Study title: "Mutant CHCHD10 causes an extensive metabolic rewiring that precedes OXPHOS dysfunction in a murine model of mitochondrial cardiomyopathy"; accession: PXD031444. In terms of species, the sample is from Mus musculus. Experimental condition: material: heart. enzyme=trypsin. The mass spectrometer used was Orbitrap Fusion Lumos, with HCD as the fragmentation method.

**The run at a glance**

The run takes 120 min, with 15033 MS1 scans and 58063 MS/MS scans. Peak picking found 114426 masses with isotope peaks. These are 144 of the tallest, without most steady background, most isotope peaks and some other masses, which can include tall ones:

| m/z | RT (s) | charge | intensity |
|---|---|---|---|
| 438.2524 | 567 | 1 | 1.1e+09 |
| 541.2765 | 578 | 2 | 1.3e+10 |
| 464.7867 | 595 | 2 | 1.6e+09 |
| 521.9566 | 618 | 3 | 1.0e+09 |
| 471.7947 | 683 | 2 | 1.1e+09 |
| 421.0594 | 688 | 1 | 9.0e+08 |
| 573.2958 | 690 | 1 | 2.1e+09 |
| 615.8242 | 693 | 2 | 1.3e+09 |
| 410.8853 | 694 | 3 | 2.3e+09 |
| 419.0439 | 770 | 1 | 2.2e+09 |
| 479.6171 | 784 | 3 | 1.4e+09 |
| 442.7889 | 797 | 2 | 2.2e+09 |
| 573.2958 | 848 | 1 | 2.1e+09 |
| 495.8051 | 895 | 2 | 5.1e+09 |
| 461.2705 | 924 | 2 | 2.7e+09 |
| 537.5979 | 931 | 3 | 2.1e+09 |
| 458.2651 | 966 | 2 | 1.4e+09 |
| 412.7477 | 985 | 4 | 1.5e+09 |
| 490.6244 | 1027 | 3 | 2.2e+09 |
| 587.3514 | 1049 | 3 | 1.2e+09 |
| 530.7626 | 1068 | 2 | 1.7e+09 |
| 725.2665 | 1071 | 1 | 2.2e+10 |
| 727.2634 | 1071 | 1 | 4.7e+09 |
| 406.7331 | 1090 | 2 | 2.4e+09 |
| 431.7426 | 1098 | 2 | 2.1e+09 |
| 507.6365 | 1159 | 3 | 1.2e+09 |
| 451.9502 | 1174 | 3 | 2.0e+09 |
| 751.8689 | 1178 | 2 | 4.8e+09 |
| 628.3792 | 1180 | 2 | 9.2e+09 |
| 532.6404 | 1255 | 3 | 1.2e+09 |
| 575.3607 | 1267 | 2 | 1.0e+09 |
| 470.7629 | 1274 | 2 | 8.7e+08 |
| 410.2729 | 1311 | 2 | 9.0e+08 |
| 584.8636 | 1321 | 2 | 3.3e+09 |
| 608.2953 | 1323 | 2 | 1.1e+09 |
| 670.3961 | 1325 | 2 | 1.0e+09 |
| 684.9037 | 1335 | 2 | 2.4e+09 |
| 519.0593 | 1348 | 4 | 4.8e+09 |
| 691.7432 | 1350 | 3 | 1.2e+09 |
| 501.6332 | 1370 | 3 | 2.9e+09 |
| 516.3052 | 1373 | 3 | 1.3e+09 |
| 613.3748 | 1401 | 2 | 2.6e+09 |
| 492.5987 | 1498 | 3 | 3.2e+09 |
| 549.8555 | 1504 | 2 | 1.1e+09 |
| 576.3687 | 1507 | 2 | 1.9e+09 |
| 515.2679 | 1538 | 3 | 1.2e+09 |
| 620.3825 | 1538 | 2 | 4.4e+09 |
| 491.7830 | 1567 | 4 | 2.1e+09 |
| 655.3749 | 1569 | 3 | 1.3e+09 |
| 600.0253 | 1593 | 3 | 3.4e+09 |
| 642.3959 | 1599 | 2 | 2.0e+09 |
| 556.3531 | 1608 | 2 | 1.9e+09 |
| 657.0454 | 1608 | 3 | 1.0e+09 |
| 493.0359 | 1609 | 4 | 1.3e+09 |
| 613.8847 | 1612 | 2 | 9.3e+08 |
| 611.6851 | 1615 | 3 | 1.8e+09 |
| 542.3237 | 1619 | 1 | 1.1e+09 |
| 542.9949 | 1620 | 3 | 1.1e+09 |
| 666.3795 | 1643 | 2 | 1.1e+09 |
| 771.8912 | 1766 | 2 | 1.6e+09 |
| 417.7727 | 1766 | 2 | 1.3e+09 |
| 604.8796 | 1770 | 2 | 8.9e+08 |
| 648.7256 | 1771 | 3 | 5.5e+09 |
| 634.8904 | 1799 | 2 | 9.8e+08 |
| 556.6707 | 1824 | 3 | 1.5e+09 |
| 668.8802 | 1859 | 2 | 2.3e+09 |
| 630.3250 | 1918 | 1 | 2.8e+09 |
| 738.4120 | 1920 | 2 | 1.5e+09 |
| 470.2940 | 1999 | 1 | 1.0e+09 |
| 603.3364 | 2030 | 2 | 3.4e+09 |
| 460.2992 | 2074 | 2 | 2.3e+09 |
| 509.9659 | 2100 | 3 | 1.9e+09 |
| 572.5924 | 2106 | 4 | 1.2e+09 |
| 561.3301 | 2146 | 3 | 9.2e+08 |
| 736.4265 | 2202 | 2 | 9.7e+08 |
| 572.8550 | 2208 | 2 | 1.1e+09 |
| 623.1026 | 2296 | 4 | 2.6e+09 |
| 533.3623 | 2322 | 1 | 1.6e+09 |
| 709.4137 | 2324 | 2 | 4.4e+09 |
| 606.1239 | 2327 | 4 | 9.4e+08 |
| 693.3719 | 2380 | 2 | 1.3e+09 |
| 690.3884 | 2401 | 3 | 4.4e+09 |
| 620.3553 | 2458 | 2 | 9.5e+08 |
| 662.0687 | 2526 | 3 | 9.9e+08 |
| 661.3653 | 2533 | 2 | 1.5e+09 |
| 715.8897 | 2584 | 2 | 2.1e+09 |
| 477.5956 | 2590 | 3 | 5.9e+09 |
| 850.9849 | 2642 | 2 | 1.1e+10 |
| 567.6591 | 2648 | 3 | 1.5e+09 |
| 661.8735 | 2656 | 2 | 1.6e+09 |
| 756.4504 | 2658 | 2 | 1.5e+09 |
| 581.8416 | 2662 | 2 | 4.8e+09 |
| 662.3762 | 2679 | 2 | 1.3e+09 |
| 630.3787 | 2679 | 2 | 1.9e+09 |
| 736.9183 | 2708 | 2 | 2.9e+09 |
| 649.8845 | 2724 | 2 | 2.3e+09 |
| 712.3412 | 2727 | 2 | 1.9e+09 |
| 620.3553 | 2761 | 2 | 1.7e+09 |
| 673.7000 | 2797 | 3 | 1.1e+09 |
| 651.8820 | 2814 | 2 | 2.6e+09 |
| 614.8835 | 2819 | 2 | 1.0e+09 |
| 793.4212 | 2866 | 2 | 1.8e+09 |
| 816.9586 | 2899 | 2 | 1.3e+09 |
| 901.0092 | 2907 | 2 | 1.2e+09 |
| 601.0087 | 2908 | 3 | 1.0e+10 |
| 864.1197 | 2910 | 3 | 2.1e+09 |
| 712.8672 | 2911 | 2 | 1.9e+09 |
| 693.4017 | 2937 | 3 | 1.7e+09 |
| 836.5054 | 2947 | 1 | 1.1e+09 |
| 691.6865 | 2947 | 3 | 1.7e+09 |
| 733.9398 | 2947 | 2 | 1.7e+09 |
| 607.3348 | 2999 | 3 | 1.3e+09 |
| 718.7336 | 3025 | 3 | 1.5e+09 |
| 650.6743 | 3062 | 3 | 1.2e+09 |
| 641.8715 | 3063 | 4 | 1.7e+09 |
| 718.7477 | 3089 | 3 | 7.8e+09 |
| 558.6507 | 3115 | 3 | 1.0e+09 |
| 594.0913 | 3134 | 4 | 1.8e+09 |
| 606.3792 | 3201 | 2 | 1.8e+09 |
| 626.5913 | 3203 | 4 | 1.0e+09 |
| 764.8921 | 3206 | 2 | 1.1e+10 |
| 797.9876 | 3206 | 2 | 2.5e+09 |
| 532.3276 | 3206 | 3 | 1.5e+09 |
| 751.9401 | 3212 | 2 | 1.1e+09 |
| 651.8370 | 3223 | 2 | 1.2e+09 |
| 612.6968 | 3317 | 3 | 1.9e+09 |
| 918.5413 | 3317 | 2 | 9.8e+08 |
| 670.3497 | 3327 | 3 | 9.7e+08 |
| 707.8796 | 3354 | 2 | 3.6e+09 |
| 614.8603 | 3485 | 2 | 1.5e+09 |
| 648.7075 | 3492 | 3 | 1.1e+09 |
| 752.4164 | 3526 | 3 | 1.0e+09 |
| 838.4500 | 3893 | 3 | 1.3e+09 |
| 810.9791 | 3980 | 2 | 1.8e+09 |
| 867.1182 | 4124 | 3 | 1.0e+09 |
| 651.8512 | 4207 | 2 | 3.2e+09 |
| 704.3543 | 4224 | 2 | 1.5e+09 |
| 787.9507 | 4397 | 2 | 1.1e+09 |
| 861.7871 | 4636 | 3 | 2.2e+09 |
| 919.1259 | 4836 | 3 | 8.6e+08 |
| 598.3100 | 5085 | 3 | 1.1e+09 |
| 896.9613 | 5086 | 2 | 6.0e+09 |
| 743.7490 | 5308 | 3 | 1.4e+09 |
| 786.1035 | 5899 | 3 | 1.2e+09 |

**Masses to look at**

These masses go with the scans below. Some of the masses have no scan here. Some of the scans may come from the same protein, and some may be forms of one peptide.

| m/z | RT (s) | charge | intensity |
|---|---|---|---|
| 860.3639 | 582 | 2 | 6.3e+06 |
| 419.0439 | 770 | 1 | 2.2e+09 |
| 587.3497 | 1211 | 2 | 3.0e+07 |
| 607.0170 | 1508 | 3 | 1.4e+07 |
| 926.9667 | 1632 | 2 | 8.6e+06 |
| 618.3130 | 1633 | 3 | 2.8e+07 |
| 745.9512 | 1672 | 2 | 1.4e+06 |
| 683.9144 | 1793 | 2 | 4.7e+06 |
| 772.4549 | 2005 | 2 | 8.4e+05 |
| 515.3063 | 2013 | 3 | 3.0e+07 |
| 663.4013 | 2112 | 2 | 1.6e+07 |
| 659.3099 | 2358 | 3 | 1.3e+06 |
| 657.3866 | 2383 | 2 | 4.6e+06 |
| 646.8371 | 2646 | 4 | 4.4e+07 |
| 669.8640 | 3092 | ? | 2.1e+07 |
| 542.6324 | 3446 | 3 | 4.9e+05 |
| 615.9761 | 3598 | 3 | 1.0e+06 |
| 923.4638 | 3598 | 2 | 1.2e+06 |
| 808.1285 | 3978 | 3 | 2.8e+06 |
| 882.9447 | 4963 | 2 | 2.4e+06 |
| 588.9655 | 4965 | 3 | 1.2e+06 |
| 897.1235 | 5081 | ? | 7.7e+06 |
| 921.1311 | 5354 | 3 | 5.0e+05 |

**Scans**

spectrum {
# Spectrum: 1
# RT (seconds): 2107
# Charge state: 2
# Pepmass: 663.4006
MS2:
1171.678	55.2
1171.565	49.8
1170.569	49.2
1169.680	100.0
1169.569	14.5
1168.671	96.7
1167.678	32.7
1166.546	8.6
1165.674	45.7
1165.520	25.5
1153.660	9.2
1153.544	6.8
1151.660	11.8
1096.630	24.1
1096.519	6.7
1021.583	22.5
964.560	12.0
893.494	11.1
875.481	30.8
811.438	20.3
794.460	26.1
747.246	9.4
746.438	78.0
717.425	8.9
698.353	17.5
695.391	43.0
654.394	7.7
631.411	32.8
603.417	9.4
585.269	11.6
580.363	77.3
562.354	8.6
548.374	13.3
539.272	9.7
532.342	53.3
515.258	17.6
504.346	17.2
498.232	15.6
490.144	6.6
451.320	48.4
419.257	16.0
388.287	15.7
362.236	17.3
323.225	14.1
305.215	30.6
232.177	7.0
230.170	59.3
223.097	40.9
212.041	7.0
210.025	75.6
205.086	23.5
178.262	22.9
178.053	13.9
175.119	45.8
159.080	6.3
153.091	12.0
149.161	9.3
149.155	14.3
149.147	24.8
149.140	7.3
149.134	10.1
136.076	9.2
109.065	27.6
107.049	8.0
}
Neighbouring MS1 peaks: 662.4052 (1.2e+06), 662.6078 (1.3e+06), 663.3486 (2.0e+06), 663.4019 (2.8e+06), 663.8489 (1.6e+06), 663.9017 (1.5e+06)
Candidates, best first:
* [+304.2071]-GGLVDEK[+304.2071]	99%
From: C-terminal-binding protein 1 (Ctbp1, O88712) (or a close relative)
Peak assignments: [(305.215, "cleaved tag"), (362.236, "b1"), (419.257, "b2"), (451.320, "y1"), (504.346, "a3"), (532.342, "b3"), (562.354, "y2-H2O"), (580.363, "y2"), (603.417, "a4"), (631.411, "b4"), (654.394, "parent-H2O^2"), (695.391, "y3"), (746.438, "b5"), (794.460, "y4"), (875.481, "b6"), (964.560, "y6")]

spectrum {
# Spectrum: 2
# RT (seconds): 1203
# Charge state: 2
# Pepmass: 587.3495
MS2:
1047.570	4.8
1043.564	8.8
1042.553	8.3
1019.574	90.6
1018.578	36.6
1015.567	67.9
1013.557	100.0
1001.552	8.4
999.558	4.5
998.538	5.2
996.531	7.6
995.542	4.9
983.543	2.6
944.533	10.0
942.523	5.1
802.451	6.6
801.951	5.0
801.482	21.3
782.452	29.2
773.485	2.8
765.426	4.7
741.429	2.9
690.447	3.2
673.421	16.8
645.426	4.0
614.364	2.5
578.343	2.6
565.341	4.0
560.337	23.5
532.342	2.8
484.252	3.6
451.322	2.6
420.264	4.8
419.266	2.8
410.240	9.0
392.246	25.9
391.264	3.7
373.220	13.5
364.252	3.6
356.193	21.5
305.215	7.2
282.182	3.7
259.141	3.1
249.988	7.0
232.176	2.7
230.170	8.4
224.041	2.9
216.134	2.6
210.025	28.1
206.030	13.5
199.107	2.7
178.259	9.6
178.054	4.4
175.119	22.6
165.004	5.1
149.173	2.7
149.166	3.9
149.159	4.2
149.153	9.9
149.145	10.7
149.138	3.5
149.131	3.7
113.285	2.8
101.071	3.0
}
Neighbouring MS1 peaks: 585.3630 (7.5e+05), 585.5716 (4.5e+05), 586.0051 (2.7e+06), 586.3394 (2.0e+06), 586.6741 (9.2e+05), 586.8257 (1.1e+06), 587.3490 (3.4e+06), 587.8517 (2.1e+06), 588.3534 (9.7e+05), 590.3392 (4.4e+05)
Candidates, best first:
* [+304.2071]-SPALQPTR	90%
From: a variant or close relative of Actin-binding LIM protein 1 (Ablim1, Q8K4G5)
Peak assignments: [(101.071, "Q immonium"), (175.119, "y1"), (259.141, "y2-NH3"), (282.182, "int PAL"), (305.215, "cleaved tag"), (356.193, "y3-NH3"), (364.252, "a1"), (373.220, "y3"), (392.246, "b1"), (410.240, "int PALQ"), (484.252, "y4-NH3"), (532.342, "a3"), (560.337, "b3"), (578.343, "parent-H2O^2"), (614.364, "y5"), (645.426, "a4"), (673.421, "b4"), (765.426, "y7-NH3"), (773.485, "a5"), (782.452, "y7"), (801.482, "b5")]

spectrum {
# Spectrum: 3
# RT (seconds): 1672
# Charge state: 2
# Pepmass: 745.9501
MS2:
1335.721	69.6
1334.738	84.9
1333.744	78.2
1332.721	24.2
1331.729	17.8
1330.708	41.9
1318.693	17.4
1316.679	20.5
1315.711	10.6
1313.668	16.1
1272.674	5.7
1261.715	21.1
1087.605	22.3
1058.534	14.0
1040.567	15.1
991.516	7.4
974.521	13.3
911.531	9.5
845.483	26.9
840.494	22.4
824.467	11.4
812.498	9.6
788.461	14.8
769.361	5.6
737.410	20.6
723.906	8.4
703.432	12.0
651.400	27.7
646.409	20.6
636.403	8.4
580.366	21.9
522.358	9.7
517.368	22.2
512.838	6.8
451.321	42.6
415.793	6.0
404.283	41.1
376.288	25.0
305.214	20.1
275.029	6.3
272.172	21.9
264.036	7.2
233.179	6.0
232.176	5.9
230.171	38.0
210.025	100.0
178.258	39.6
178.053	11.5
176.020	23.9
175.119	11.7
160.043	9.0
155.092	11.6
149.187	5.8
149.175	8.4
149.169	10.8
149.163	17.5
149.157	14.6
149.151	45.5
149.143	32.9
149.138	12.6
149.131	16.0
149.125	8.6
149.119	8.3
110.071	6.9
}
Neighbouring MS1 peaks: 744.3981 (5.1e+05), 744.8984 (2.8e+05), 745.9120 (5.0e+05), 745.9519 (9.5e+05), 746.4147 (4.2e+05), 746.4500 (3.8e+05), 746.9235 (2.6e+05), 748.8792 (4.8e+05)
Candidates, best first:
* [+304.2071]-VLEGHAEK[+304.2071]	90%
From: Lupus La protein homolog (Ssb, P32067)
Peak assignments: [(110.071, "H immonium"), (305.214, "cleaved tag"), (376.288, "a1"), (404.283, "b1"), (451.321, "y1"), (517.368, "b2"), (580.366, "y2"), (646.409, "b3"), (651.400, "y3"), (703.432, "b4"), (788.461, "y4"), (812.498, "a5"), (840.494, "b5"), (845.483, "y5"), (911.531, "b6"), (974.521, "y6"), (1040.567, "b7"), (1087.605, "y7")]

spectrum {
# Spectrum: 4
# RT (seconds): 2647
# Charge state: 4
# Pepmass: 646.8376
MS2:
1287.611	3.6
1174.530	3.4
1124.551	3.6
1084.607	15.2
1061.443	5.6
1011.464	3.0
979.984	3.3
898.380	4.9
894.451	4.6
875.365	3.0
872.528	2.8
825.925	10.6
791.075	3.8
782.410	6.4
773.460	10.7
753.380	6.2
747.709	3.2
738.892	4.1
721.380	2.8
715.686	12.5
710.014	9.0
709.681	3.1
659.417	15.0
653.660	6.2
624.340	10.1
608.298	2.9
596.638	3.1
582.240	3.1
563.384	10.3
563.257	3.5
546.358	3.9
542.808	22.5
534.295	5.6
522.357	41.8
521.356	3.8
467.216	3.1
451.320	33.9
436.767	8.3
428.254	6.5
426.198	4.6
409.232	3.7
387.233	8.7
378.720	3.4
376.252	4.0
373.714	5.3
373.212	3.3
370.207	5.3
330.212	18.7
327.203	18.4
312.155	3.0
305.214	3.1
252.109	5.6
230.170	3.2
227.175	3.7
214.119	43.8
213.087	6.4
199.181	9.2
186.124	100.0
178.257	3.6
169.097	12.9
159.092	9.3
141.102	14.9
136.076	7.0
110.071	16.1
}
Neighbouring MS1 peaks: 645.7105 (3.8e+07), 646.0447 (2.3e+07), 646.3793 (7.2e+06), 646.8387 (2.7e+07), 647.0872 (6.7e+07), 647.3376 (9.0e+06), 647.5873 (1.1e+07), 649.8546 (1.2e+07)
Candidates, best first:
* NVIIWGNHSSTQYPDVNHAK[+304.2071]	99%
From: Malate dehydrogenase, cytoplasmic (Mdh1, P14152)
Peak assignments: [(110.071, "H immonium"), (136.076, "Y immonium"), (159.092, "W immonium"), (186.124, "a2"), (199.181, "int II-CO"), (213.087, "int PD"), (214.119, "b2"), (227.175, "int II"), (252.109, "int NH"), (305.214, "cleaved tag"), (312.155, "int PDV"), (327.203, "b3"), (330.212, "y3^2"), (378.720, "y4-NH3^2"), (387.233, "y4^2"), (426.198, "int PDVN"), (428.254, "y5-NH3^2"), (436.767, "y5^2"), (451.320, "y1"), (522.357, "y2"), (534.295, "y7-NH3^2"), (542.808, "y7^2"), (563.257, "int PDVNH"), (596.638, "y13^3"), (624.340, "y8^2"), (653.660, "y15^3"), (659.417, "y3"), (715.686, "y16^3"), (738.892, "y10^2"), (753.380, "y17^3"), (773.460, "y4"), (782.410, "y11^2"), (791.075, "y18^3"), (825.925, "y12^2"), (872.528, "y5"), (894.451, "y13^2"), (979.984, "y15^2"), (1084.607, "y7")]

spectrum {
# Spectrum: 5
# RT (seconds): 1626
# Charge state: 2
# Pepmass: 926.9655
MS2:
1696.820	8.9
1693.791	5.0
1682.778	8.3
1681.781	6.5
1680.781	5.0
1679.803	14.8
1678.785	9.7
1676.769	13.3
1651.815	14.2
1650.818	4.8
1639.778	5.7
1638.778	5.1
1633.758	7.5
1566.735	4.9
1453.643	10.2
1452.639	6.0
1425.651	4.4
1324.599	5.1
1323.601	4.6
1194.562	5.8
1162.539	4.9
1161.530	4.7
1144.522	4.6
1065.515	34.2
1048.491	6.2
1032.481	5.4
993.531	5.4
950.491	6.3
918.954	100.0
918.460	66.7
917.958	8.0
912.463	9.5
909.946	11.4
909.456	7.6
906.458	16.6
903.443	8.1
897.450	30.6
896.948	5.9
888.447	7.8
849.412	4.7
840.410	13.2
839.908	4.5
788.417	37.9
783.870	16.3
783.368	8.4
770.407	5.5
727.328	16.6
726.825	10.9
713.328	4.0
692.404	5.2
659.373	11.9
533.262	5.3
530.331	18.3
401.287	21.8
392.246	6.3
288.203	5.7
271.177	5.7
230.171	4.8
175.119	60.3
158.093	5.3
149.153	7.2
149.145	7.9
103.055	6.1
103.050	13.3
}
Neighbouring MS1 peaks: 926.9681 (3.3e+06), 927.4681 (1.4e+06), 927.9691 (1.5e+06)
Candidates, best first:
* [+304.2071]-SSGREEDEEELLR	99%
From: Actin-binding LIM protein 1 (Ablim1, Q8K4G5)
Peak assignments: [(158.093, "y1-NH3"), (175.119, "y1"), (271.177, "y2-NH3"), (288.203, "y2"), (392.246, "b1"), (401.287, "y3"), (530.331, "y4"), (533.262, "b7^2"), (659.373, "y5"), (692.404, "b4"), (726.825, "b10^2"), (727.328, "b10^2 isotope"), (770.407, "y6-H2O"), (783.368, "b11^2"), (788.417, "y6"), (839.908, "b12^2"), (903.443, "y7"), (917.958, "parent-H2O^2"), (918.460, "parent-NH3^2"), (918.954, "parent-NH3^2 isotope"), (950.491, "b6"), (1032.481, "y8"), (1048.491, "b7-NH3"), (1065.515, "b7"), (1161.530, "y9"), (1162.539, "y9 isotope"), (1194.562, "b8"), (1323.601, "b9"), (1324.599, "b9 isotope"), (1452.639, "b10"), (1453.643, "b10 isotope")]

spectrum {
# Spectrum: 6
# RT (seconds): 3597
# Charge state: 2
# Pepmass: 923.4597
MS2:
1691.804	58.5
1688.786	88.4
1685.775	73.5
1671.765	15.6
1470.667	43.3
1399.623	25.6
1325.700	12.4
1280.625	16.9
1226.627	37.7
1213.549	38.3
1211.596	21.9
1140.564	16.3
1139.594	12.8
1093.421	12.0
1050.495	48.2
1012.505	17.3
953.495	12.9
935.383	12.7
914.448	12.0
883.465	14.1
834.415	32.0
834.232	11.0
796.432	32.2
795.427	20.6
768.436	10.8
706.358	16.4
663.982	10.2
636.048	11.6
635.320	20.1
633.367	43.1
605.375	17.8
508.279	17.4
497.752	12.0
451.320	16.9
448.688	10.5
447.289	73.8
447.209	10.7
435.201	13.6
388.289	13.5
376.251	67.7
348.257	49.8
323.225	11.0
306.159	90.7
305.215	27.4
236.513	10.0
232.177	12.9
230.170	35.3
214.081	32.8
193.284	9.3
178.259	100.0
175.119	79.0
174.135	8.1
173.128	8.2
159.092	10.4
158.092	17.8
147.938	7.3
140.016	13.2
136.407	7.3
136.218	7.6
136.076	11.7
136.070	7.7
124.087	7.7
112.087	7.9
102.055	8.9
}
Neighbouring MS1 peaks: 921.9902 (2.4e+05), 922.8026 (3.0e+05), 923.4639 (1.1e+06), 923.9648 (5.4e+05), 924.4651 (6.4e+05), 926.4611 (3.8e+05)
Candidates, best first:
* [+304.2071]-AAWYSEQASIEMR	99%
From: C-terminal-binding protein 1 (Ctbp1, O88712)
Peak assignments: [(102.055, "E immonium"), (112.087, "R-NH3 immonium"), (136.076, "Y immonium"), (158.092, "y1-NH3"), (159.092, "W immonium"), (175.119, "y1"), (305.215, "cleaved tag"), (306.159, "y2"), (348.257, "a1"), (376.251, "b1"), (435.201, "y3"), (447.289, "b2"), (605.375, "a3"), (633.367, "b3"), (635.320, "y5"), (706.358, "y6"), (768.436, "a4"), (796.432, "b4"), (834.415, "y7"), (883.465, "b5"), (914.448, "parent-H2O^2"), (1012.505, "b6"), (1050.495, "y9"), (1140.564, "b7"), (1211.596, "b8"), (1213.549, "y10"), (1280.625, "b9-H2O"), (1399.623, "y11"), (1470.667, "y12")]

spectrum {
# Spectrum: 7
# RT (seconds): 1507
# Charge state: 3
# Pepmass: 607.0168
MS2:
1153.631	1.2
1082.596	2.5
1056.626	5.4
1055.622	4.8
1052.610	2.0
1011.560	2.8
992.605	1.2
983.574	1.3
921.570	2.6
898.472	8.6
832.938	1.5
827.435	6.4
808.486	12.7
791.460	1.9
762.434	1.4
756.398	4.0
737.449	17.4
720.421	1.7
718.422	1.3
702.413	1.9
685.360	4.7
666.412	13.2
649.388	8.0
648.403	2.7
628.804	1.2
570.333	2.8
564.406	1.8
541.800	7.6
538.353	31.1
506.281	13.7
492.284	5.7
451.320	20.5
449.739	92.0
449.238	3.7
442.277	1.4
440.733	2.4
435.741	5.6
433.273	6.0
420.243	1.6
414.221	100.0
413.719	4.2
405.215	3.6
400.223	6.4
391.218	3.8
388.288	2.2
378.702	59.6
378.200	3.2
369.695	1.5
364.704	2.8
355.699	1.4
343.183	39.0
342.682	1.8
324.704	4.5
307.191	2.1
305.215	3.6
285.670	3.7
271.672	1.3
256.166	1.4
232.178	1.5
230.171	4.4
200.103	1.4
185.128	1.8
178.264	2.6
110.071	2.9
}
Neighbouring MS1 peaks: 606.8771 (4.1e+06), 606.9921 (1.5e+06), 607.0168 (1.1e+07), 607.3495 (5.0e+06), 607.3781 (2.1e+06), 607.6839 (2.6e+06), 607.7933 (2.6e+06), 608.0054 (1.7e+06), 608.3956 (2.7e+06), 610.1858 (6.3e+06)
Candidates, best first:
* [+304.2071]-QHDAAALAAQSK[+304.2071]	99%
From: a variant or close relative of Actin-binding LIM protein 1 (Ablim1, Q8K4G5)
Peak assignments: [(110.071, "H immonium"), (185.128, "int AL"), (200.103, "int AQ"), (256.166, "int AAL"), (285.670, "b2^2"), (305.215, "cleaved tag"), (324.704, "y3-H2O^2"), (343.183, "b3^2"), (369.695, "b4-H2O^2"), (378.702, "b4^2"), (405.215, "b5-H2O^2"), (414.221, "b5^2"), (433.273, "b1"), (440.733, "b6-H2O^2"), (449.739, "b6^2"), (451.320, "y1"), (506.281, "b7^2"), (538.353, "y2"), (541.800, "b8^2"), (570.333, "b2"), (648.403, "y3-H2O"), (649.388, "y3-NH3"), (666.412, "y3"), (685.360, "b3"), (720.421, "y4-NH3"), (737.449, "y4"), (756.398, "b4"), (791.460, "y5-NH3"), (808.486, "y5"), (827.435, "b5"), (898.472, "b6"), (921.570, "y6"), (992.605, "y7"), (1011.560, "b7"), (1082.596, "b8"), (1153.631, "b9")]

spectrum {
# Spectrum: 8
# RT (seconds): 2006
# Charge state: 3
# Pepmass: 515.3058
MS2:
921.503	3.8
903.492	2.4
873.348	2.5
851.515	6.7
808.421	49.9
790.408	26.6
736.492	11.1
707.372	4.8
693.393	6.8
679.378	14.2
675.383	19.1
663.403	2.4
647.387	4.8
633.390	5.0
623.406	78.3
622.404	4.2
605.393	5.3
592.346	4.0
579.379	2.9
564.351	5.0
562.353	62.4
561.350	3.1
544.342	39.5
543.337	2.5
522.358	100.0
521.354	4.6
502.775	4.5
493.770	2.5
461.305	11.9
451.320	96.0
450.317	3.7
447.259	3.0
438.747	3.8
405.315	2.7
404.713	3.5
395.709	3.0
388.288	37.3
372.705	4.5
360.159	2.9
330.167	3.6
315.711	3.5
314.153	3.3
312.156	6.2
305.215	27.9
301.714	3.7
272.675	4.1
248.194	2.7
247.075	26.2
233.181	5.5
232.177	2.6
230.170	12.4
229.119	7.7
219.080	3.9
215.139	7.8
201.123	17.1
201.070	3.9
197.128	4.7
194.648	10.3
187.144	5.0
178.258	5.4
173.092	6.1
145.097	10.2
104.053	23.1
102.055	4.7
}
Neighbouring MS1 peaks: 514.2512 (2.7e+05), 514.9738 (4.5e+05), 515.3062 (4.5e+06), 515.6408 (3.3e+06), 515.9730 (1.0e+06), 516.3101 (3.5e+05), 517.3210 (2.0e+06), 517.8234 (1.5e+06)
Candidates, best first:
* EK[+304.2071]MDLTAK[+304.2071]	99%
From: Malate dehydrogenase, cytoplasmic (Mdh1, P14152)
Peak assignments: [(102.055, "a1"), (104.053, "M immonium"), (145.097, "int TA-CO"), (173.092, "int TA"), (187.144, "int LT-CO"), (197.128, "int LT-H2O"), (201.123, "int DL-CO"), (215.139, "int LT"), (219.080, "int MD-CO"), (229.119, "int DL"), (247.075, "int MD"), (272.675, "b2-H2O^2"), (305.215, "cleaved tag"), (312.156, "int DLT-H2O"), (330.167, "int DLT"), (360.159, "int MDL"), (395.709, "b4-H2O^2"), (404.713, "b4^2"), (451.320, "y1"), (502.775, "b6-H2O^2"), (522.358, "y2"), (544.342, "b2-H2O"), (562.353, "b2"), (564.351, "int K[+304.2071]M"), (605.393, "y3-H2O"), (623.406, "y3"), (675.383, "b3-H2O"), (679.378, "int K[+304.2071]MD"), (693.393, "b3"), (736.492, "y4"), (790.408, "b4-H2O"), (808.421, "b4"), (851.515, "y5"), (903.492, "b5-H2O"), (921.503, "b5")]

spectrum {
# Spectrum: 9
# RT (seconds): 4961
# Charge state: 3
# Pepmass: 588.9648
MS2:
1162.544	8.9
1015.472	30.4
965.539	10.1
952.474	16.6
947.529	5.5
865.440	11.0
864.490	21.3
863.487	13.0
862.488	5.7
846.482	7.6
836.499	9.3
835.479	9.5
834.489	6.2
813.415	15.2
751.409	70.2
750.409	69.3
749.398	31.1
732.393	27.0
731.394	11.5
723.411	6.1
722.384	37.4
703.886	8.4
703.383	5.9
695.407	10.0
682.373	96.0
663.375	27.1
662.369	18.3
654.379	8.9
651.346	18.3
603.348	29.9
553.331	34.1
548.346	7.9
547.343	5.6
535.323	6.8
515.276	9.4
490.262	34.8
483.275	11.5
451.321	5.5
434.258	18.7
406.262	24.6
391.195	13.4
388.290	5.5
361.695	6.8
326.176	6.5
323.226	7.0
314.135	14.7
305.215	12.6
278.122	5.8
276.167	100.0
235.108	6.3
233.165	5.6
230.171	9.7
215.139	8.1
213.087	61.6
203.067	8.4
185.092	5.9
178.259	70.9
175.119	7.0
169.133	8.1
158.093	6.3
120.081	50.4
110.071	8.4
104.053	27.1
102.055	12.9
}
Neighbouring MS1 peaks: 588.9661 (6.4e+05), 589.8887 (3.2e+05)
Candidates, best first:
* [+304.2071]-TFEMSDFIVDTR	99%
From: Filamin-B (Flnb, Q80X90)
Peak assignments: [(102.055, "E immonium"), (104.053, "M immonium"), (120.081, "F immonium"), (158.093, "y1-NH3"), (175.119, "y1"), (203.067, "int SD"), (276.167, "y2"), (305.215, "cleaved tag"), (391.195, "y3"), (406.262, "b1"), (490.262, "y4"), (535.323, "b2-H2O"), (553.331, "b2"), (603.348, "y5"), (654.379, "a3"), (682.373, "b3"), (750.409, "y6"), (813.415, "b4"), (865.440, "y7"), (952.474, "y8"), (1015.472, "b6"), (1162.544, "b7")]

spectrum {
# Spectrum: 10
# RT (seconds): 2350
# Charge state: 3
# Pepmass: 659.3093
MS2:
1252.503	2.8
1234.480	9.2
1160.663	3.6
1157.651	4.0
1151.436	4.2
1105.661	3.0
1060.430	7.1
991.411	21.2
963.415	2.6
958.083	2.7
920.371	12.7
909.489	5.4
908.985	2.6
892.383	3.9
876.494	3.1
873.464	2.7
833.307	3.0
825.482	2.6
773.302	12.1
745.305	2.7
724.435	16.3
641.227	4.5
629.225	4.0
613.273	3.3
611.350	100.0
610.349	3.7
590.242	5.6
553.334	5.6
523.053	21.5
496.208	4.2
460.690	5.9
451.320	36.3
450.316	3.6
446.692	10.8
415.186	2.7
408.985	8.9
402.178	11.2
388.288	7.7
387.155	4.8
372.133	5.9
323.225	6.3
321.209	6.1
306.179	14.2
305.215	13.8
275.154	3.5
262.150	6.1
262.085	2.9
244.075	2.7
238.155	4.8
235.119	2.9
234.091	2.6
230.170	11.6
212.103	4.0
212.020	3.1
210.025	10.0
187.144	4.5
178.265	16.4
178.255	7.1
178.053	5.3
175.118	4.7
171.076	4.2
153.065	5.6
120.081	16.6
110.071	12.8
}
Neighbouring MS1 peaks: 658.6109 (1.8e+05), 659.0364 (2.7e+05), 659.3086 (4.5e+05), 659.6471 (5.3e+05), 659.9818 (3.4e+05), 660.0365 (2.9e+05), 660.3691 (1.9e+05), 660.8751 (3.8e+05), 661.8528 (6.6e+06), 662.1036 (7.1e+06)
Candidates, best first:
* TYHPNC[+57.0215]FAC[+57.0215]TIC[+57.0215]K[+304.2071]	99%
From: Actin-binding LIM protein 1 (Ablim1, Q8K4G5)
Peak assignments: [(110.071, "H immonium"), (120.081, "F immonium"), (212.103, "int PN"), (234.091, "int C[+57.0215]T-CO"), (235.119, "int HP"), (244.075, "int C[+57.0215]T-H2O"), (262.085, "int C[+57.0215]T"), (305.215, "cleaved tag"), (306.179, "y2^2"), (372.133, "int PNC[+57.0215]"), (387.155, "b6^2"), (402.178, "b3"), (451.320, "y1"), (460.690, "b7^2"), (496.208, "b8^2"), (590.242, "int PNC[+57.0215]FA"), (611.350, "y2"), (613.273, "b5"), (724.435, "y3"), (745.305, "a6"), (773.302, "b6"), (825.482, "y4"), (920.371, "b7"), (963.415, "a8"), (991.411, "b8"), (1151.436, "b9"), (1234.480, "b10-H2O")]

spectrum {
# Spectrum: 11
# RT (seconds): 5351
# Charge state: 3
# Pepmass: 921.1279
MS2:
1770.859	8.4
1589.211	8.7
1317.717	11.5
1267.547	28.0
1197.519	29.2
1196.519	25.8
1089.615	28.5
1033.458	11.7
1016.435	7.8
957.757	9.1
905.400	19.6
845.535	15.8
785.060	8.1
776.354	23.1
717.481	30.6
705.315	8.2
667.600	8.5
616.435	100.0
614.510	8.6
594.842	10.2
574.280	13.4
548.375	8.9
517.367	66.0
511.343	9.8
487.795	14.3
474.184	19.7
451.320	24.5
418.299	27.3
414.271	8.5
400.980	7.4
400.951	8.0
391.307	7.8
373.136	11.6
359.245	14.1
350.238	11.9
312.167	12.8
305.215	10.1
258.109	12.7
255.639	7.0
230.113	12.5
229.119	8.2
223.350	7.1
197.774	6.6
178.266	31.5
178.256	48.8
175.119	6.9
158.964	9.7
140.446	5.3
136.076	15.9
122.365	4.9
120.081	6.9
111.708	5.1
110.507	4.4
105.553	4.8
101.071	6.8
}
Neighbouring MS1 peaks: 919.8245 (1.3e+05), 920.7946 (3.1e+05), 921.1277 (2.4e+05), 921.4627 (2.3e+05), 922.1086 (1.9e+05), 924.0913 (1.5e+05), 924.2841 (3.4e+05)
Candidates, best first:
* [+304.2071]-LVVTQEDVELAYQEAM[+15.9949]MNMAR	35%
* [+304.2071]-LVVTQEDVELAYQEAMM[+15.9949]NMAR	30%
* [+304.2071]-LVVTQEDVELAYQEAMMNM[+15.9949]AR	25%
Same sequence; the site is what is uncertain.
From: Selenide, water dikinase 1 (Sephs1, Q8BH69)
Peak assignments, taking the likeliest candidate: [(101.071, "Q immonium"), (136.076, "Y immonium"), (175.119, "y1"), (305.215, "cleaved tag"), (373.136, "int QED"), (418.299, "b1"), (474.184, "int TQED"), (517.367, "b2"), (616.435, "b3"), (705.315, "y6-CH4SO"), (717.481, "b4"), (776.354, "y7-CH4SO"), (845.535, "b5"), (905.400, "y8-CH4SO"), (1033.458, "y9-CH4SO"), (1089.615, "b7"), (1196.519, "y10-CH4SO"), (1197.519, "y10-CH4SO isotope"), (1317.717, "b9")]

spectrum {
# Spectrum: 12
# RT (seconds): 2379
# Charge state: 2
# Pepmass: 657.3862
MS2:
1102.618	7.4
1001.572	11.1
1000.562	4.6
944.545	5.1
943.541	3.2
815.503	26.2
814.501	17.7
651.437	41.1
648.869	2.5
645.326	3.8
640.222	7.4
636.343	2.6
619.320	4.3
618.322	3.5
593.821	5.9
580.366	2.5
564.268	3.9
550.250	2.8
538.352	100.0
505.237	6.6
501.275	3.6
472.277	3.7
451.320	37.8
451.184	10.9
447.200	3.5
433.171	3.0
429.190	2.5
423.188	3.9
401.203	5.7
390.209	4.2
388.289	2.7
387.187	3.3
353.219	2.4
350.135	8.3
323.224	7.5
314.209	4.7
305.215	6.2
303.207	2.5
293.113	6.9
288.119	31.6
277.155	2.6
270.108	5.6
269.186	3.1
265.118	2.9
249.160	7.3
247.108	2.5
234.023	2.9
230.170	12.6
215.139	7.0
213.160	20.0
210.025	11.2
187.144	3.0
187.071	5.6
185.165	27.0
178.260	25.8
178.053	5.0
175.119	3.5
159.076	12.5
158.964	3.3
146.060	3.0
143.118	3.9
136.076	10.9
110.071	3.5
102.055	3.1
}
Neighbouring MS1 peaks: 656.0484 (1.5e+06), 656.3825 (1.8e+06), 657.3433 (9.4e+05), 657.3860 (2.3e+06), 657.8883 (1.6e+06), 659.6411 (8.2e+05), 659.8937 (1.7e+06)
Candidates, best first:
* VLTGEYISK[+304.2071]	99%
From: Actin-binding LIM protein 1 (Ablim1, Q8K4G5)
Peak assignments: [(102.055, "E immonium"), (136.076, "Y immonium"), (159.076, "int TG"), (185.165, "a2"), (187.071, "int GE"), (187.144, "int LT-CO"), (213.160, "b2"), (215.139, "int LT"), (249.160, "int YI-CO"), (265.118, "int EY-CO"), (270.108, "int TGE-H2O"), (277.155, "int YI"), (288.119, "int TGE"), (293.113, "int EY"), (305.215, "cleaved tag"), (314.209, "b3"), (350.135, "int GEY"), (353.219, "b4-H2O"), (401.203, "int LTGE"), (451.184, "int TGEY"), (451.320, "y1"), (472.277, "y5^2"), (538.352, "y2"), (645.326, "b6-H2O"), (648.869, "parent-NH3^2"), (651.437, "y3"), (814.501, "y4"), (943.541, "y5"), (1000.562, "y6")]

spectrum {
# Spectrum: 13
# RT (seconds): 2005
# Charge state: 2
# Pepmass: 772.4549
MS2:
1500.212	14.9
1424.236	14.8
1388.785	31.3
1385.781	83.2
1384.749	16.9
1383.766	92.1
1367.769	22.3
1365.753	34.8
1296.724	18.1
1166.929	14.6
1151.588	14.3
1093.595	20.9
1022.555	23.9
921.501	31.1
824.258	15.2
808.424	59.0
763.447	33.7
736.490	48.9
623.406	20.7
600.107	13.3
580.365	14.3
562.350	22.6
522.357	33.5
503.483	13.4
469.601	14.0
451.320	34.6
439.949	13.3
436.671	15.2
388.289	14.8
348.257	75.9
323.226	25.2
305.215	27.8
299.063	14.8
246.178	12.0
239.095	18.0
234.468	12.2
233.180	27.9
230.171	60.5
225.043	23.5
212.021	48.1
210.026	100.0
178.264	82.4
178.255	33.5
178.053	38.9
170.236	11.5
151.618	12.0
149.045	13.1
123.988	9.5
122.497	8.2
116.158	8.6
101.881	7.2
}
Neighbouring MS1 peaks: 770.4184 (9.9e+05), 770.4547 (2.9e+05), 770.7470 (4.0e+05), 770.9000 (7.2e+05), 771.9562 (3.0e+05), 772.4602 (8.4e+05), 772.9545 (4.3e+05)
The same neutral mass as scan 8, at another charge and at about the same time. Recurring here: scan 8's b2, b4, b5, y1, y2, y3 and y4.
Candidates, best first:
* EK[+304.2071]MDLTAK[+304.2071]	98%
From: Malate dehydrogenase, cytoplasmic (Mdh1, P14152)
Peak assignments: [(305.215, "cleaved tag"), (451.320, "y1"), (522.357, "y2"), (562.350, "b2"), (623.406, "y3"), (736.490, "y4"), (763.447, "parent-H2O^2"), (808.424, "b4"), (921.501, "b5"), (1022.555, "b6"), (1093.595, "b7")]

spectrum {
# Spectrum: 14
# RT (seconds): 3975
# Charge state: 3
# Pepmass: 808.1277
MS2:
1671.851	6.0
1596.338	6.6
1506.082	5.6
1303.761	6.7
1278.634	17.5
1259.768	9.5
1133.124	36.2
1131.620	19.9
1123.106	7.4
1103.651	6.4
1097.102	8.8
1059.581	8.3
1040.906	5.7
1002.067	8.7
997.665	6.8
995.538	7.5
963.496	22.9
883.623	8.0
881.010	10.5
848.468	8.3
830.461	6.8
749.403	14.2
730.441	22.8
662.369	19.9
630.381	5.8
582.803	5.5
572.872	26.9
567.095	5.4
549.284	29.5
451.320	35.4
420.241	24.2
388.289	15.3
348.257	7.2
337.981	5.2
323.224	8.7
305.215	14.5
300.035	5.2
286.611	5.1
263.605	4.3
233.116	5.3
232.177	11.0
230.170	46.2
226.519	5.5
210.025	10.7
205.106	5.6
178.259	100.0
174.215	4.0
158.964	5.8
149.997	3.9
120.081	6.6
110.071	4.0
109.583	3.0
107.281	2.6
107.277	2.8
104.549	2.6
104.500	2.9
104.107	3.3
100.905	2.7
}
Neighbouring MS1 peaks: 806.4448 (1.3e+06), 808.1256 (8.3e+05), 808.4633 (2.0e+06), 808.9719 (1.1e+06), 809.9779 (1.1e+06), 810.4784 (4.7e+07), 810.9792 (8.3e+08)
Candidates, best first:
* [+304.2071]-DEISVDSLDFNK[+304.2071]K[+304.2071]	99%
From: Serine/threonine-protein phosphatase 2A 55 kDa regulatory subunit B alpha isoform (Ppp2r2a, Q6P1F6) (or a close relative)
Peak assignments: [(120.081, "F immonium"), (305.215, "cleaved tag"), (420.241, "b1"), (451.320, "y1"), (549.284, "b2"), (572.872, "y4^2"), (630.381, "y5^2"), (662.369, "b3"), (730.441, "y7^2"), (749.403, "b4"), (830.461, "b5-H2O"), (848.468, "b5"), (881.010, "y10^2"), (883.623, "y2"), (963.496, "b6"), (997.665, "y3"), (1002.067, "y12^2"), (1259.768, "y5"), (1278.634, "b9")]

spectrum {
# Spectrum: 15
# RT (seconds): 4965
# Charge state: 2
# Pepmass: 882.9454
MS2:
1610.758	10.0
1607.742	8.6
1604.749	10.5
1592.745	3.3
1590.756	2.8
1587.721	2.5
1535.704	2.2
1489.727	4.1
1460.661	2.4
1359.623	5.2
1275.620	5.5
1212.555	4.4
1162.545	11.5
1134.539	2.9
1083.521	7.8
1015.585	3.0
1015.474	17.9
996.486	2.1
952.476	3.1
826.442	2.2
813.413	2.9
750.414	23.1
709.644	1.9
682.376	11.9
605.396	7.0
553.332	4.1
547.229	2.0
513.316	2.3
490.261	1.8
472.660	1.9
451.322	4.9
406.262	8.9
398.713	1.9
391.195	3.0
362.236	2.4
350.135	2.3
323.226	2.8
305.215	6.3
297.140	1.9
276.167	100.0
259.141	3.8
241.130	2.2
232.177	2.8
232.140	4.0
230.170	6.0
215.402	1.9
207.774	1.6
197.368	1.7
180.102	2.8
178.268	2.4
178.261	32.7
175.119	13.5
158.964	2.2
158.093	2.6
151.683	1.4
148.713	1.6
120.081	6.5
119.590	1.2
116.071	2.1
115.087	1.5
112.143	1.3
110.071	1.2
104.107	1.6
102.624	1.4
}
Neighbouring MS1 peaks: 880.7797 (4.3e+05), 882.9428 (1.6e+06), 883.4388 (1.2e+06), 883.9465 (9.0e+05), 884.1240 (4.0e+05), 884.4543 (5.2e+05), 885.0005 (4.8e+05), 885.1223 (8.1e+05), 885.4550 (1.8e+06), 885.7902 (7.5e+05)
The same neutral mass as scan 9, in a different charge state and at about the same time. The peaks in common include that scan's b6, b7, y1, y2, y3, y4, y6 and y8.
Candidates, best first:
* [+304.2071]-TFEMSDFIVDTR	99%
From: Filamin-B (Flnb, Q80X90)
Peak assignments: [(120.081, "F immonium"), (158.093, "y1-NH3"), (175.119, "y1"), (259.141, "y2-NH3"), (276.167, "y2"), (305.215, "cleaved tag"), (350.135, "int SDF"), (391.195, "y3"), (406.262, "b1"), (490.261, "y4"), (553.332, "b2"), (682.376, "b3"), (750.414, "y6"), (813.413, "b4"), (952.476, "y8"), (1015.474, "b6"), (1083.521, "y9"), (1134.539, "a7"), (1162.545, "b7"), (1212.555, "y10"), (1275.620, "b8"), (1359.623, "y11"), (1489.727, "b10"), (1590.756, "b11")]

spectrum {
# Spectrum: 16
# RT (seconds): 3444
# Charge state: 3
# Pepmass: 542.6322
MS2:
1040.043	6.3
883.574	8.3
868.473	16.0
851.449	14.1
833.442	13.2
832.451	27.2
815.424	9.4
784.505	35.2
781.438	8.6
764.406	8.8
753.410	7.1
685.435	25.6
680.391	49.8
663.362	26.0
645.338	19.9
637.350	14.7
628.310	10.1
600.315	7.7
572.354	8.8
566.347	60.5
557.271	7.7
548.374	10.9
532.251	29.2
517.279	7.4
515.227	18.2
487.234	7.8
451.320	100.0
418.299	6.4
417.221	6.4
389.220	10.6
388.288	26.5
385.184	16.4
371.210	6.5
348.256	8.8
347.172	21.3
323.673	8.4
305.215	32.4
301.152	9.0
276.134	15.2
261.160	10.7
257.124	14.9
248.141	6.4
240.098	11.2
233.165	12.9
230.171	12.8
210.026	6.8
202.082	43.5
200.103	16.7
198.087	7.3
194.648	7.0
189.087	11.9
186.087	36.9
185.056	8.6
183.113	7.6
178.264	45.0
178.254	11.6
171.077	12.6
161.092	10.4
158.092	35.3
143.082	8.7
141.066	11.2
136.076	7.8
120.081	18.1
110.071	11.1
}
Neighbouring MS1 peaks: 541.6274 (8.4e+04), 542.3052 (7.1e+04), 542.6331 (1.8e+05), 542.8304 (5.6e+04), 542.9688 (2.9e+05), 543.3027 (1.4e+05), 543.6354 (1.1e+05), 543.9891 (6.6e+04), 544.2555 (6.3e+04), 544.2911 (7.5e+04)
Candidates, best first:
* NAAQFLLSTNDK[+304.2071]	99%
From: Serine/threonine-protein phosphatase 2A 55 kDa regulatory subunit B alpha isoform (Ppp2r2a, Q6P1F6)
Peak assignments: [(120.081, "F immonium"), (143.082, "int AA"), (158.092, "a2"), (161.092, "int ST-CO"), (171.077, "int ST-H2O"), (186.087, "b2"), (189.087, "int ST"), (200.103, "int AQ"), (233.165, "int FL-CO"), (240.098, "b3-NH3"), (248.141, "int QF-CO"), (257.124, "b3"), (261.160, "int FL"), (276.134, "int QF"), (305.215, "cleaved tag"), (347.172, "int AQF"), (385.184, "b4"), (389.220, "int QFL"), (451.320, "y1"), (515.227, "b5-NH3"), (532.251, "b5"), (566.347, "y2"), (628.310, "b6-NH3"), (645.338, "b6"), (663.362, "y3-NH3"), (680.391, "y3"), (764.406, "y4-NH3"), (781.438, "y4"), (851.449, "y5-NH3"), (868.473, "y5")]

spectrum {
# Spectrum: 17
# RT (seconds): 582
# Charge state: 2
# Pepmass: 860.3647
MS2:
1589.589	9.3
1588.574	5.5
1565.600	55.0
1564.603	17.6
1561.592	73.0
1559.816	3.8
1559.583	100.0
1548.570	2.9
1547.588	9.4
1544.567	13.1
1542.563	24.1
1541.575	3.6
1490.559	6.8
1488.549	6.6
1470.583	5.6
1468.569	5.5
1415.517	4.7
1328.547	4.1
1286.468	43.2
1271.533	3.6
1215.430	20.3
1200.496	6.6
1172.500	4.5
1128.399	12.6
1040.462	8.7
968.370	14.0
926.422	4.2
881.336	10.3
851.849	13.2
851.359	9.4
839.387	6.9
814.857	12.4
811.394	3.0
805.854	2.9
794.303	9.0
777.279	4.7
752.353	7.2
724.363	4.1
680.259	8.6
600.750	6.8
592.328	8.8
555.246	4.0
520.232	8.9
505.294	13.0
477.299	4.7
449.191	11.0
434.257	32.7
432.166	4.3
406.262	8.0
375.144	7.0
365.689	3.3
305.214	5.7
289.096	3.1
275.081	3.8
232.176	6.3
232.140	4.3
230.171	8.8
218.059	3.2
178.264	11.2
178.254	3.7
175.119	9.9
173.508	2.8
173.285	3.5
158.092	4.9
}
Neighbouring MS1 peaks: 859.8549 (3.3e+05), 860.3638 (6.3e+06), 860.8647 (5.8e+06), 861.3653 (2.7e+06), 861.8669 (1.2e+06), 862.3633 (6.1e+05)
Candidates, best first:
* [+304.2071]-EASC[+57.0215]SSNC[+57.0215]AGC[+57.0215]GR	99%
From: Actin-binding LIM protein 1 (Ablim1, Q8K4G5)
Peak assignments: [(158.092, "y1-NH3"), (175.119, "y1"), (218.059, "int GC[+57.0215]"), (232.140, "y2"), (275.081, "int NC[+57.0215]"), (289.096, "int C[+57.0215]AG"), (305.214, "cleaved tag"), (375.144, "y3-NH3"), (406.262, "a1"), (432.166, "y4-NH3"), (434.257, "b1"), (449.191, "y4"), (477.299, "a2"), (505.294, "b2"), (520.232, "y5"), (592.328, "b3"), (680.259, "y6"), (724.363, "a4"), (752.353, "b4"), (777.279, "y7-NH3"), (794.303, "y7"), (811.394, "a5"), (839.387, "b5"), (851.359, "parent-H2O^2"), (851.849, "parent-NH3^2"), (881.336, "y8"), (926.422, "b6"), (968.370, "y9"), (1040.462, "b7"), (1128.399, "y10"), (1172.500, "a8"), (1200.496, "b8"), (1215.430, "y11"), (1271.533, "b9"), (1286.468, "y12"), (1328.547, "b10"), (1470.583, "b11-H2O")]

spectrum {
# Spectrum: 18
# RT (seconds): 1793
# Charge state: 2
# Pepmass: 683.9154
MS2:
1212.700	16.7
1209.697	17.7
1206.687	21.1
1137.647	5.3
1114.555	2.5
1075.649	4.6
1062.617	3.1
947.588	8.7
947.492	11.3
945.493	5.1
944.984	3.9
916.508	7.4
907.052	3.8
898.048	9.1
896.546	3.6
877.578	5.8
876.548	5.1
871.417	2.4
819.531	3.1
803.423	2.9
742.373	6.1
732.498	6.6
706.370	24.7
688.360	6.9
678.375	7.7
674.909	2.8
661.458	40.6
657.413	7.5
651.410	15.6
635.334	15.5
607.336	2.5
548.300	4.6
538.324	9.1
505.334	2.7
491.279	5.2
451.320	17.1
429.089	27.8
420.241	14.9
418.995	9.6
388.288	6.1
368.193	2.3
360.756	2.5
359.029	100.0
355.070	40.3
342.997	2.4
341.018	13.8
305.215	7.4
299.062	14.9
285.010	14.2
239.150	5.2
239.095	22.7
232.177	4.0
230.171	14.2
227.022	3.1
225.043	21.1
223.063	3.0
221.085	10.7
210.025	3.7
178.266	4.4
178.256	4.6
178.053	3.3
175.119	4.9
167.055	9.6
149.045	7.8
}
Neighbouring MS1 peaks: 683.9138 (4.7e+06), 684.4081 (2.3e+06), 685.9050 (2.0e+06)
Candidates, best first:
* [+304.2071]-DAGSAPLK[+304.2071]	99%
From: Filamin-B (Flnb, Q80X90)
Peak assignments: [(305.215, "cleaved tag"), (420.241, "b1"), (451.320, "y1"), (491.279, "b2"), (548.300, "b3"), (607.336, "a4"), (635.334, "b4"), (661.458, "y3"), (674.909, "parent-H2O^2"), (678.375, "a5"), (688.360, "b5-H2O"), (706.370, "b5"), (732.498, "y4"), (803.423, "b6"), (819.531, "y5"), (876.548, "y6"), (916.508, "b7"), (947.588, "y7")]

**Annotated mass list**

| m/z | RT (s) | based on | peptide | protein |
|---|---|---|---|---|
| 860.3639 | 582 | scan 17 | [+304.2071]-EASC[+57.0215]SSNC[+57.0215]AGC[+57.0215]GR | Ablim1 |
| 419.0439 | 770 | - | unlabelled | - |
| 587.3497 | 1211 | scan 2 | [+304.2071]-SPALQPTR | a variant or close relative of Ablim1 |
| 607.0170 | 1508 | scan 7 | [+304.2071]-QHDAAALAAQSK[+304.2071] | a variant or close relative of Ablim1 |
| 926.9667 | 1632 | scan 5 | [+304.2071]-SSGREEDEEELLR | Ablim1 |
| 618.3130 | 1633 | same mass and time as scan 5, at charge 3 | [+304.2071]-SSGREEDEEELLR | Ablim1 |
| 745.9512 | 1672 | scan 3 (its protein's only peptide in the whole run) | [+304.2071]-VLEGHAEK[+304.2071] | Ssb (rests on one peptide) |
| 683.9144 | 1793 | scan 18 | [+304.2071]-DAGSAPLK[+304.2071] | Flnb |
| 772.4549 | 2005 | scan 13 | EK[+304.2071]MDLTAK[+304.2071] | Mdh1 |
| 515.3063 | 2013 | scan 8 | EK[+304.2071]MDLTAK[+304.2071] | Mdh1 |
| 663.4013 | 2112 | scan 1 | [+304.2071]-GGLVDEK[+304.2071] | Ctbp1 (or a close relative) |
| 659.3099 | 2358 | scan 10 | TYHPNC[+57.0215]FAC[+57.0215]TIC[+57.0215]K[+304.2071] | Ablim1 |
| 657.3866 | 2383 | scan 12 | VLTGEYISK[+304.2071] | Ablim1 |
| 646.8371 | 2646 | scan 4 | NVIIWGNHSSTQYPDVNHAK[+304.2071] | Mdh1 |
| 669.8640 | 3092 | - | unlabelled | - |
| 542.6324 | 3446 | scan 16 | NAAQFLLSTNDK[+304.2071] | Ppp2r2a |
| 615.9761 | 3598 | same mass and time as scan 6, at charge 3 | [+304.2071]-AAWYSEQASIEMR | Ctbp1 |
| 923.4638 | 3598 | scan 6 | [+304.2071]-AAWYSEQASIEMR | Ctbp1 |
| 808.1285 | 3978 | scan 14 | [+304.2071]-DEISVDSLDFNK[+304.2071]K[+304.2071] | Ppp2r2a (or a close relative) |
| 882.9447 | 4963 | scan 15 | [+304.2071]-TFEMSDFIVDTR | Flnb |
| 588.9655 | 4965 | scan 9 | [+304.2071]-TFEMSDFIVDTR | Flnb |
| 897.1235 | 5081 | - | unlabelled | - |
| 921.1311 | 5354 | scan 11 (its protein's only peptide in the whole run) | [+304.2071]-LVVTQEDVELAYQEAM[+15.9949]MNMAR (site uncertain) | Sephs1 (rests on one peptide) |

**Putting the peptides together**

- Scans 1 and 6: 2 peptides of C-terminal-binding protein 1 (Ctbp1, O88712). These scans cover residues 267-273 and 316-328 of its 441 residues. 1 of the peptides could also come from a close relative.
- Scans 2, 5, 7, 10, 12 and 17: 6 peptides of Actin-binding LIM protein 1 (Ablim1, Q8K4G5) or of its close relatives.
- Scans 4, 8 and 13: 2 peptides of Malate dehydrogenase, cytoplasmic (Mdh1, P14152). These scans cover residues 180-199 and 311-318 of its 334 residues.
- Scans 9, 15 and 18: 2 peptides of Filamin-B (Flnb, Q80X90). These scans cover residues 674-681 and 2017-2028 of its 2602 residues.
- Scans 14 and 16: 2 peptides of Serine/threonine-protein phosphatase 2A 55 kDa regulatory subunit B alpha isoform (Ppp2r2a, Q6P1F6). These scans cover residues 106-117 and 406-418 of its 447 residues. 1 of the peptides could also come from a close relative.